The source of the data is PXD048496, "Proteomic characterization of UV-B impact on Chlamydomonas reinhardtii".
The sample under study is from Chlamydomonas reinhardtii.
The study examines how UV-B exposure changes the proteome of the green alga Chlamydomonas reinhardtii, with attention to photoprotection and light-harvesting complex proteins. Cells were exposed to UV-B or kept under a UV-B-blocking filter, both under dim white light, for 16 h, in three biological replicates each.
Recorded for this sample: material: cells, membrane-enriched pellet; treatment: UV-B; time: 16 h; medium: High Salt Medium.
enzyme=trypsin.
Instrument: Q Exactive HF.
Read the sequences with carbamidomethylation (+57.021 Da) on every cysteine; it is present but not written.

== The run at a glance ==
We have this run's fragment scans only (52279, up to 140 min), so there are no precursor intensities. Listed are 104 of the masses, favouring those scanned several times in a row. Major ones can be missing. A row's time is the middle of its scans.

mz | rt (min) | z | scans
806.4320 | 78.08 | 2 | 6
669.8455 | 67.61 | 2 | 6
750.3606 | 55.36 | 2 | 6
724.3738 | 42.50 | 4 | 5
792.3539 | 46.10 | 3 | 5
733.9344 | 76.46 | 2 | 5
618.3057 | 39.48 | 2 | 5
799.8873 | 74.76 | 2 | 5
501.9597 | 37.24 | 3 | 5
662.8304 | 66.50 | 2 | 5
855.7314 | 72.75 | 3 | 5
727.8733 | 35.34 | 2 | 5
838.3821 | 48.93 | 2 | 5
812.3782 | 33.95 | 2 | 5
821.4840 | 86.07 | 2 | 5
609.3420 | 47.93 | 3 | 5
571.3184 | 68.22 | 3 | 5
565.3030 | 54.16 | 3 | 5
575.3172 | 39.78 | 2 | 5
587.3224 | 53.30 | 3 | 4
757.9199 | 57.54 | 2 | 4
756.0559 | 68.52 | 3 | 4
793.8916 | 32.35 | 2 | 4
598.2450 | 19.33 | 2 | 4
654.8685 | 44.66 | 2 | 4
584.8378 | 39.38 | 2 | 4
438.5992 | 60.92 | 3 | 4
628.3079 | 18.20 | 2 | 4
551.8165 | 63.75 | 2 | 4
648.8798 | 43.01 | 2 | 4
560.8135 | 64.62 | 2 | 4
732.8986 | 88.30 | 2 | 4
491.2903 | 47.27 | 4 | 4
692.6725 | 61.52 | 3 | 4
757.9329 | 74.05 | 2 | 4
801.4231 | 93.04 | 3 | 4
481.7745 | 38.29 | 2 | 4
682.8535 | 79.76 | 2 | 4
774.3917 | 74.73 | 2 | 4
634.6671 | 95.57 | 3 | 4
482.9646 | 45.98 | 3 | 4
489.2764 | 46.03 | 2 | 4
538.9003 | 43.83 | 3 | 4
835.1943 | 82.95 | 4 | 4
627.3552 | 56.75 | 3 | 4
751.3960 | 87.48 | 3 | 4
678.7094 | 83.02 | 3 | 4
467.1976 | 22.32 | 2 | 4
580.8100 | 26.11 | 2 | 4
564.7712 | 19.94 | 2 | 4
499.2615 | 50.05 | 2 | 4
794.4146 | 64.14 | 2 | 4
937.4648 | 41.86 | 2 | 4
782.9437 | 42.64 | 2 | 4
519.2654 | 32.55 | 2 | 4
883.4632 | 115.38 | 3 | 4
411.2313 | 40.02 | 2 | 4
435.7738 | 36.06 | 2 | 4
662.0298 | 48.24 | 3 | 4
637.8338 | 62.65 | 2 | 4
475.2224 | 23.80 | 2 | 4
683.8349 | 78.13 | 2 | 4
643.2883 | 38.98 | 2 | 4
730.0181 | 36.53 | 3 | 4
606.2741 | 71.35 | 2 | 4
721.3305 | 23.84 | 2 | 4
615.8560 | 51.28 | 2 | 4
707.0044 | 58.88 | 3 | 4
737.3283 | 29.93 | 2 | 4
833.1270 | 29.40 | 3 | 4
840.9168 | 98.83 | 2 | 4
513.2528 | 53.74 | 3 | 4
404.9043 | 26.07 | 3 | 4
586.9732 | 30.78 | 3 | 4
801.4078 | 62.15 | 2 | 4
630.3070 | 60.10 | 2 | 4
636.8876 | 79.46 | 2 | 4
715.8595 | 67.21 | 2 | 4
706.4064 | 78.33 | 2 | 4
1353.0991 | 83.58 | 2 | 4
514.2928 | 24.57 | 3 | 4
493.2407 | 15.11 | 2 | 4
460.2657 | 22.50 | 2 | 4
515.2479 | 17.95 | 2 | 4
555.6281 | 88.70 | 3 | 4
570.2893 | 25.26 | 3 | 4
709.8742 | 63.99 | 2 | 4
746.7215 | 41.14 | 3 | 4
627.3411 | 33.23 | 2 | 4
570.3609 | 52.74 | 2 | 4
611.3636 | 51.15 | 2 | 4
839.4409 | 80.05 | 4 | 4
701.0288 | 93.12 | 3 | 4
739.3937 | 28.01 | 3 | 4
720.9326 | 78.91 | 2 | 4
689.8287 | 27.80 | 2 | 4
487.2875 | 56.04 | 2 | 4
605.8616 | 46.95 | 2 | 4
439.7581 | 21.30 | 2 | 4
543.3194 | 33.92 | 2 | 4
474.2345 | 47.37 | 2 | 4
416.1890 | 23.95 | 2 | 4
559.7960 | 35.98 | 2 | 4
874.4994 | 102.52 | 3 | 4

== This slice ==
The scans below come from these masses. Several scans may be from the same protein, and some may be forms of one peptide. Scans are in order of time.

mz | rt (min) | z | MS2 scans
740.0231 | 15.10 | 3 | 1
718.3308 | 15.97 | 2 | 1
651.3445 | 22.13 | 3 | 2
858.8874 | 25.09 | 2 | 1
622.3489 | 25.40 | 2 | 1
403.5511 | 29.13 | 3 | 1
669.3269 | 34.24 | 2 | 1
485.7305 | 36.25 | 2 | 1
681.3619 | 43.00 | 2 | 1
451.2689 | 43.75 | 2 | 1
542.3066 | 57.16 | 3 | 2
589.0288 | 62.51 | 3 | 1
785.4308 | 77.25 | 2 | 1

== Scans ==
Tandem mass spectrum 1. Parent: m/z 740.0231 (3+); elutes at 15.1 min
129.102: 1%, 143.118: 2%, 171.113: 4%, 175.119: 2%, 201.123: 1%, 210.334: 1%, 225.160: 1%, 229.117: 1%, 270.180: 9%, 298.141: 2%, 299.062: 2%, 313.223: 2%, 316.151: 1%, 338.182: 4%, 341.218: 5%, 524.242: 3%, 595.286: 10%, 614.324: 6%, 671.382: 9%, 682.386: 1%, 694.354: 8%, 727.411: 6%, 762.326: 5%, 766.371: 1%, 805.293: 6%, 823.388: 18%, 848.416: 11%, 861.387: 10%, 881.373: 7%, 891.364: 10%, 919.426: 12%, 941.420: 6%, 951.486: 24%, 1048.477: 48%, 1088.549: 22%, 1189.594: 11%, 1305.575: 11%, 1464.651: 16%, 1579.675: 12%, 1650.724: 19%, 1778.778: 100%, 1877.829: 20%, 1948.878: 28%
Fragment ions: y1 +R at 175.119 | y2 +Y at 338.182 | y4 +GE at 524.242 | y5 +A at 595.286 | y5^2 at 298.141 | y6 +V at 694.354 | y7 +E at 823.388 | y8 +K at 951.486 | y9 +H at 1088.549 | y10 +T at 1189.594 | y12 +CD at 1464.651 | y13 +D at 1579.675 | y14 +A at 1650.724 | y15^2 +A at 861.387 | y16 +G at 1778.778 | y17 +V at 1877.829 | y18 +A at 1948.878 | b2 +GI at 171.113 | b3 +V at 270.180 | b4 +A at 341.218 | y16-NH3^2 at 881.373 | a2 at 143.118 | a4 at 313.223 | EV-CO internal at 201.123 | EV internal at 229.117
Best candidate: GIVAVGAADCDTHKEVAGEYR
Confidence: 99%
From: protein disulfide-isomerase (CHLRE_07g328150v5, A8IHI1)

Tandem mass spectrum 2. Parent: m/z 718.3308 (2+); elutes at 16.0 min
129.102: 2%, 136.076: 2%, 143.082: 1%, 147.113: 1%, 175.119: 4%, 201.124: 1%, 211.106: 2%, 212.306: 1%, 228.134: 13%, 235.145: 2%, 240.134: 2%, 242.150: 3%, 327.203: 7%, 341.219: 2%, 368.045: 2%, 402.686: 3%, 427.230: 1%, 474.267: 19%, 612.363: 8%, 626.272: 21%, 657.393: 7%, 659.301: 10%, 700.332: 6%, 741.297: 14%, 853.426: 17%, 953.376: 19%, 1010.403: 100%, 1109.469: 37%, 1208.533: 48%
Fragment ions: y1 +R at 175.119 | y5 at 626.272 | y6 +D at 741.297 | y8 +PD at 953.376 | y9 +G at 1010.403 | y10 +V at 1109.469 | y11 +V at 1208.533 | b2 +VQ at 228.134 | b3 +V at 327.203 | b2-NH3 at 211.106 | Y immonium at 136.076
Best candidate: VQVVGPDDGYCAR
Confidence: 90%
From: Translation initiation factor eIF2B subunit gamma (CHLRE_03g207825v5, A0A2K3DZS7)

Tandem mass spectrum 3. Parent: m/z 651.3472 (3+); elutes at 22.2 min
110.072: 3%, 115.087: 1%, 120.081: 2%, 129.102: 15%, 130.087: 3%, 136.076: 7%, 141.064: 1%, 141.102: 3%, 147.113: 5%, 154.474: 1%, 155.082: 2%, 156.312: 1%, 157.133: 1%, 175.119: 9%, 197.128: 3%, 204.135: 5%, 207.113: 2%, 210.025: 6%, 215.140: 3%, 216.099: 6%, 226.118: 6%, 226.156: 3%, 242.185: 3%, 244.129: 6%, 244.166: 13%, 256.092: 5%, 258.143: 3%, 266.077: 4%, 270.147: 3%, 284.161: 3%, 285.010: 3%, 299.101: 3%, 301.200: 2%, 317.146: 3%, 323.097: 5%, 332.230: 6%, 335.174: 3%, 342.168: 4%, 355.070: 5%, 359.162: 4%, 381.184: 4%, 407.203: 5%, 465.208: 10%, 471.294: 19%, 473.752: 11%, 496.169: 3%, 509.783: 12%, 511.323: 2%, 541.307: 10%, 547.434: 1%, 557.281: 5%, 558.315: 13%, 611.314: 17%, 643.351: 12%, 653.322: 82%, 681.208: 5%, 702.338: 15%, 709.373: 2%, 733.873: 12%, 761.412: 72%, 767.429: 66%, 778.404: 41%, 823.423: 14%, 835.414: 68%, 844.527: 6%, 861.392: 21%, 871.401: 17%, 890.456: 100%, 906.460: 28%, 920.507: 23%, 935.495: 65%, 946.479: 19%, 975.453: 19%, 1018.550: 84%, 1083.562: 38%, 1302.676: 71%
Fragment ions: no ion series assigned
Best candidate: unassigned

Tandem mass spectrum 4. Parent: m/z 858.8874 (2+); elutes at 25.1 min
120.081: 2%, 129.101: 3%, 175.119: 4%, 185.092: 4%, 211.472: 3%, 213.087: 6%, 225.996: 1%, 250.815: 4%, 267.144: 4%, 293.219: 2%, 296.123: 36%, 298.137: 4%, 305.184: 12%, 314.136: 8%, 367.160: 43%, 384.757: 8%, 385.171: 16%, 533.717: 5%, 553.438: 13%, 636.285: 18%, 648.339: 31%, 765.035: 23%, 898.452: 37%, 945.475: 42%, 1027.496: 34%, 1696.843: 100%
Fragment ions: y3 +GTK at 305.184 | y8 at 898.452 | y9 +E at 1027.496 | b2 +[Formyl]-SP at 213.087 | b3 +T at 314.136 | b4 +A at 385.171 | y1-H2O at 129.101 | b3-H2O at 296.123 | b4-H2O at 367.160 | a2 at 185.092
Best candidate: [Formyl]-SPTAASM[Oxidation]ESYTLEGTK
Confidence: 40%
From: Uncharacterized protein (CHLRE_01g051500v5, A8HNG8), if the peptide is right

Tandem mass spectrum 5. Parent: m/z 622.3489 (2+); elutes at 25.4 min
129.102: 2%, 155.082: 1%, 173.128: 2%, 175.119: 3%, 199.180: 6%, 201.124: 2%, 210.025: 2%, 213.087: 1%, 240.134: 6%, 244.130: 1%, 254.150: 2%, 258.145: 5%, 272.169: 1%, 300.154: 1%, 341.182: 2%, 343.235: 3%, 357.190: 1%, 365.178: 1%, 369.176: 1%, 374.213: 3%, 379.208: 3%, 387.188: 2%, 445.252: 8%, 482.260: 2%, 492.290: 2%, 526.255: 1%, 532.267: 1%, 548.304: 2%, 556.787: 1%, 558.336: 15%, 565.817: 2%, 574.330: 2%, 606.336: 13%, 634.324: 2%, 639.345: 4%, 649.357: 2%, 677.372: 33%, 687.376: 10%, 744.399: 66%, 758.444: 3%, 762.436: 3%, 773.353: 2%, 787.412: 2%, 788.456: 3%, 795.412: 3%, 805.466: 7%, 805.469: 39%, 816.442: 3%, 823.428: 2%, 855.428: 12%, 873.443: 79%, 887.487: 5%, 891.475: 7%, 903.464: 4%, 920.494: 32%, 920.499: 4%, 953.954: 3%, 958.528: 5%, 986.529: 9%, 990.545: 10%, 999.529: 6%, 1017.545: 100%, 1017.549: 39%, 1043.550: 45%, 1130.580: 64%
Fragment ions: y5 at 548.304 | y6 +T at 649.357 | y7 +L at 762.436 | y8 +E at 891.475 | y9 +V at 990.545 | b2 +GP at 155.082 | b3 +V at 254.150 | b5 +VE at 482.260 | y1-H2O at 129.102
Best candidate: GPVVELTSSNLK
Confidence: 90%
From: protein disulfide-isomerase (CHLRE_07g328150v5, A8IHI1)
Likely also present: ISGLEGELAAQR [z=2] - y1 at 175.119 | b2 at 201.124 | b3 at 258.145 | y3 at 374.213 | y4 at 445.252 | y5 at 558.336 | y6 at 687.376 | y7 at 744.399 | y8 at 873.443 | y9 at 986.529 | y10 at 1043.550 | y11 at 1130.580

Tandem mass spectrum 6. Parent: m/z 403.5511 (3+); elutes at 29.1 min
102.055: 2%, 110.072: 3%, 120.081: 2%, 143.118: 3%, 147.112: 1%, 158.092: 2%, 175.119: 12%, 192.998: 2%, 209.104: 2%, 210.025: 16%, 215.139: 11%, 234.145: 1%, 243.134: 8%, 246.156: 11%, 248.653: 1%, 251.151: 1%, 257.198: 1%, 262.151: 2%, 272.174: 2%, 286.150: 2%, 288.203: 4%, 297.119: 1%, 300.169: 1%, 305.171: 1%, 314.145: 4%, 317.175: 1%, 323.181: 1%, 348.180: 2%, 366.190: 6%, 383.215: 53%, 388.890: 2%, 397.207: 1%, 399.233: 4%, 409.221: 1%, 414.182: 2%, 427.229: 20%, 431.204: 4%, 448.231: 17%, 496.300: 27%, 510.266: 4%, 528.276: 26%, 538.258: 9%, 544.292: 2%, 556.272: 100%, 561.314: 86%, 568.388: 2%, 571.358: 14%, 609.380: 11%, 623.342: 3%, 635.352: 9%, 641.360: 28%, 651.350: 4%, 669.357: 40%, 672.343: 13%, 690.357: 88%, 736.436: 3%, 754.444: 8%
Fragment ions: y1 +R at 175.119 | y2 +S at 262.151 | b2 +TL at 215.139 | y1-NH3 at 158.092 | y4-H2O^2 at 251.151 | E immonium at 102.055 | F immonium at 120.081
Best candidate: TLFGAAERTSR
Confidence: 45%
From: C-type lectin domain-containing protein (CHLRE_01g024750v5, A0A2K3E6C5), if the peptide is right

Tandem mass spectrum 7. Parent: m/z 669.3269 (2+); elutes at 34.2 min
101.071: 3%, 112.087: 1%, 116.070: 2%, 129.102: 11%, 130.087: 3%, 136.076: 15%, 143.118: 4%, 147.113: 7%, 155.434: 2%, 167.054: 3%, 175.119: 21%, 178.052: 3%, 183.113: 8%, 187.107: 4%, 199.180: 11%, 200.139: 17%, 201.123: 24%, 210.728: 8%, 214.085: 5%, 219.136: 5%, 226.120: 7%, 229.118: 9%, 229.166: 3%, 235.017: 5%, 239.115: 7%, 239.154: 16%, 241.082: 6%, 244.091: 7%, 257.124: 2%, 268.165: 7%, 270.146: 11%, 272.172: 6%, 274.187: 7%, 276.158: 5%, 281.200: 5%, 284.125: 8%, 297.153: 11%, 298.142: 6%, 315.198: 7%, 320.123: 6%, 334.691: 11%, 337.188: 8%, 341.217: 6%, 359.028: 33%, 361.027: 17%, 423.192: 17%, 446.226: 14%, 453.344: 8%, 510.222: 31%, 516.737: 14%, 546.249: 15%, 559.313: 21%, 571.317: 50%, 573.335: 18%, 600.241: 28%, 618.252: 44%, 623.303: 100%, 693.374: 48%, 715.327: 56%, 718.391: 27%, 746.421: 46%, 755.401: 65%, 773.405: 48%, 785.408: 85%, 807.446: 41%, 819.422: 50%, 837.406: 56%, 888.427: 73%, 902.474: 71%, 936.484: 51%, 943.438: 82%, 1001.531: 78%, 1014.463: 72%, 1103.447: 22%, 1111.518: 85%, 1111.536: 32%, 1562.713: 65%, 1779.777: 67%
Fragment ions: no ion series assigned
Best candidate: unassigned

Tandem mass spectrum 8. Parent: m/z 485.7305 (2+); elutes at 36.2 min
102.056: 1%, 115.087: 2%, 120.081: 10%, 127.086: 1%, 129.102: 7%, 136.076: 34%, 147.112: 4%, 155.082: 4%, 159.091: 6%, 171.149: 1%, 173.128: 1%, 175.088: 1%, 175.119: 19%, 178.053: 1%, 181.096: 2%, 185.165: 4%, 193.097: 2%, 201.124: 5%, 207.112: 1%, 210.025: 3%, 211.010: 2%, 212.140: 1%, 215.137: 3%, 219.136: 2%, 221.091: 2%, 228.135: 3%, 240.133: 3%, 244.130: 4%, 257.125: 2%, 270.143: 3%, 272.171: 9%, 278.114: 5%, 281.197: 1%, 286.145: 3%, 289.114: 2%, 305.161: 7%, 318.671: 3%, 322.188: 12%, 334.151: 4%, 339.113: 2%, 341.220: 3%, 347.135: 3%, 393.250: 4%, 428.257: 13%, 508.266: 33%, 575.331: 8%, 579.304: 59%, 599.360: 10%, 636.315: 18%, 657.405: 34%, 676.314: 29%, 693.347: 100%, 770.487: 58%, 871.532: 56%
Fragment ions: y1 +R at 175.119 | y2 +F at 322.188 | y3 +W at 508.266 | y4 +A at 579.304 | y5 +N at 693.347 | b3 +GGY at 278.114 | y2-NH3 at 305.161 | y5-NH3 at 676.314 | GY-CO internal at 193.097 | GY internal at 221.091 | F immonium at 120.081 | Y immonium at 136.076 | W immonium at 159.091
Best candidate: GGYNAWFR
Confidence: 99%
From: Uncharacterized protein (CHLRE_13g573250v5, A8HSU1)

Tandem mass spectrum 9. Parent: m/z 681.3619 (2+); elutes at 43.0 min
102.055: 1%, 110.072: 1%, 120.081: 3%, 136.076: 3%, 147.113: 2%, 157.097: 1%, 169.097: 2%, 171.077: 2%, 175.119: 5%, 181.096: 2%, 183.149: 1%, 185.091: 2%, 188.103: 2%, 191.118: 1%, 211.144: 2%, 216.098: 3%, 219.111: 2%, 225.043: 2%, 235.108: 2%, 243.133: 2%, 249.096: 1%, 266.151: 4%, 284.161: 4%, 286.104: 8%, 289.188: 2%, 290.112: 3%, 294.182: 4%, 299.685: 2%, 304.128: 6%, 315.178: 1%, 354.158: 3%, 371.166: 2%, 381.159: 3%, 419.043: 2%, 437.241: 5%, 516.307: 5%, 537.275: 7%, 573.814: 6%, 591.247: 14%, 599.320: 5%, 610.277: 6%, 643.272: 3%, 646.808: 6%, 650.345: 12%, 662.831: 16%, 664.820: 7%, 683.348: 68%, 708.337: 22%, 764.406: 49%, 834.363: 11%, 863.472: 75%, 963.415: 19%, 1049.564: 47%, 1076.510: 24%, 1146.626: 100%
Fragment ions: y1 +R at 175.119 | y4 +TNF at 537.275 | y6 +NI at 764.406 | y7 +V at 863.472 | y9 +SV at 1049.564 | y10 +P at 1146.626 | y10^2 at 573.814 | b2 +NT at 216.098 | a2 at 188.103 | PS-CO internal at 157.097 | PS internal at 185.091 | PSV-H2O internal at 266.151 | PSV internal at 284.161 | F immonium at 120.081
Best candidate: NTPSVVNITNFR
Confidence: 99%
From: PDZ domain-containing protein (CHLRE_12g498500v5, A0A2K3D3G2)

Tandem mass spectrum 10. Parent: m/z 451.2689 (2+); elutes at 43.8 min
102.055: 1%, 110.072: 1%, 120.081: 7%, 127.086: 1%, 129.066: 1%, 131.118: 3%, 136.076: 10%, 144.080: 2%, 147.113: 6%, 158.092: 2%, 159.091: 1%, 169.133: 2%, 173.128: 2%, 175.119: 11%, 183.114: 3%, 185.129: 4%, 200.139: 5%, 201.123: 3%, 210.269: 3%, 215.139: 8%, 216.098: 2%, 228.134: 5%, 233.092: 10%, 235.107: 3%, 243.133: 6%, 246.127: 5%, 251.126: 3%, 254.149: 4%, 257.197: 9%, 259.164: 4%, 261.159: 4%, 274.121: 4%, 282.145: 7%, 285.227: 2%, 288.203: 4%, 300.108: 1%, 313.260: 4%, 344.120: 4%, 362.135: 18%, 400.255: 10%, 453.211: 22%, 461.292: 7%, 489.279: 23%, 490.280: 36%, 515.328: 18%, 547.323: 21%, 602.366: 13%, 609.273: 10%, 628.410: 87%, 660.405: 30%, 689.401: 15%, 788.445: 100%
Fragment ions: y1 +R at 175.119 | y2 +L at 288.203 | y4 +NI at 515.328 | y5 +L at 628.410 | y6 +C at 788.445 | b2 +IC at 274.121 | y1-NH3 at 158.092 | a2 at 246.127 | LN-CO internal at 200.139 | LN internal at 228.134
Best candidate: ICLNILR
Confidence: 85%
From: UBC core domain-containing protein (CHLRE_08g370850v5, A0A2K3DH96)

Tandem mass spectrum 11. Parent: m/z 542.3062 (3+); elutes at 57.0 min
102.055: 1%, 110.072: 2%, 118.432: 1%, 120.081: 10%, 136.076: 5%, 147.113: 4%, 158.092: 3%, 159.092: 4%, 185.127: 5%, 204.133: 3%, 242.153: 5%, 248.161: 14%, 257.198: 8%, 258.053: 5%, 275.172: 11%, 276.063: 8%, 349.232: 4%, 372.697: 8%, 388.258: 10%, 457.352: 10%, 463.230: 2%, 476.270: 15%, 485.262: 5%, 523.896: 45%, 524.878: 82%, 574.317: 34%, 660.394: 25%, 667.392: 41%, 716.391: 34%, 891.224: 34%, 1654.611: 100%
Fragment ions: y1 +K at 147.113 | y2 +G at 204.133 | y3 +A at 275.172 | y4 +L at 388.258 | y6 +GE at 574.317 | y8 +AA at 716.391 | b2 +AL at 185.127 | b6 at 667.392 | E immonium at 102.055 | W immonium at 159.092
Best candidate: ALKPAWIEAAGELAGK
Confidence: 99%
From: protein disulfide-isomerase (CHLRE_07g328150v5, A8IHI1)

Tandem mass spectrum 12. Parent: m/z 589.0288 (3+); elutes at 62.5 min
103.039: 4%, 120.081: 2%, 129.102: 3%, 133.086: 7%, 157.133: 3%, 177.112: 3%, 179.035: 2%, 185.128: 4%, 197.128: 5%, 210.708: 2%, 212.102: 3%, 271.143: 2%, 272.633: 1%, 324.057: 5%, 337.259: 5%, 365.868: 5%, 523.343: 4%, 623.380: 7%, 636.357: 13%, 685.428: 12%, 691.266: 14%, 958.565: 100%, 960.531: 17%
Fragment ions: y8 at 958.565 | b2 +AL at 185.128 | a2 at 157.133 | PV internal at 197.128
Best candidate: ALLPVANKPLISYPLR
Confidence: 60%
From: Translation initiation factor eIF2B subunit gamma (CHLRE_03g207825v5, A0A2K3DZS7), if the peptide is right

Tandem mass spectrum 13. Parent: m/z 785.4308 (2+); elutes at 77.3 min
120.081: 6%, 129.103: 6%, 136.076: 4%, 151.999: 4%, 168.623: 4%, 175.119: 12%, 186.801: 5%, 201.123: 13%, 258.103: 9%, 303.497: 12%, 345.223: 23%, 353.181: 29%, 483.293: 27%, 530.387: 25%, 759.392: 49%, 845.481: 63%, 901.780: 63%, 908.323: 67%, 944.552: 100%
Fragment ions: y1 +R at 175.119 | y3 +LG at 345.223 | y9 at 845.481 | y10 +V at 944.552 | b4 at 353.181 | VT internal at 201.123
Best candidate: [Gln->pyro-Glu]-QVAATTAVTSAAAVLGR
Confidence: 90%
From: Sfi1 spindle body domain-containing protein (CHLRE_04g215800v5, A0A2K3DTQ9)

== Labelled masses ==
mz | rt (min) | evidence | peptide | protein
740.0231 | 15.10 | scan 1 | GIVAVGAADCDTHKEVAGEYR | protein disulfide-isomerase (A8IHI1)
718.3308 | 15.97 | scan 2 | VQVVGPDDGYCAR | Translation initiation factor eIF2B subunit gamma (A0A2K3DZS7)
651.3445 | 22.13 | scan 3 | no label | -
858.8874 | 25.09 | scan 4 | [Formyl]-SPTAASM[Oxidation]ESYTLEGTK (only a guess) | Uncharacterized protein (A8HNG8), if the peptide is right
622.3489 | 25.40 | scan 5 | GPVVELTSSNLK | protein disulfide-isomerase (A8IHI1)
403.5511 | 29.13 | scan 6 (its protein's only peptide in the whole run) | TLFGAAERTSR (only a guess) | C-type lectin domain-containing protein (A0A2K3E6C5), if the peptide is right (rests on one peptide)
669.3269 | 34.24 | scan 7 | no label | -
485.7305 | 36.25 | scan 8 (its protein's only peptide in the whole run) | GGYNAWFR | Uncharacterized protein (A8HSU1) (rests on one peptide)
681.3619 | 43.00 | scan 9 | NTPSVVNITNFR | PDZ domain-containing protein (A0A2K3D3G2)
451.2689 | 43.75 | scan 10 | ICLNILR | UBC core domain-containing protein (A0A2K3DH96)
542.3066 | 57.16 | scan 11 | ALKPAWIEAAGELAGK | protein disulfide-isomerase (A8IHI1)
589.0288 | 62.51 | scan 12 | ALLPVANKPLISYPLR (uncertain) | Translation initiation factor eIF2B subunit gamma (A0A2K3DZS7), if the peptide is right
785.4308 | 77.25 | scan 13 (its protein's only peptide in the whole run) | [Gln->pyro-Glu]-QVAATTAVTSAAAVLGR | Sfi1 spindle body domain-containing protein (A0A2K3DTQ9) (rests on one peptide)

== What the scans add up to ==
- Scans 1, 5 and 11: 3 peptides of protein disulfide-isomerase (CHLRE_07g328150v5, A8IHI1). These scans cover residues 30-41, 78-98 and 210-225 of its 453 residues.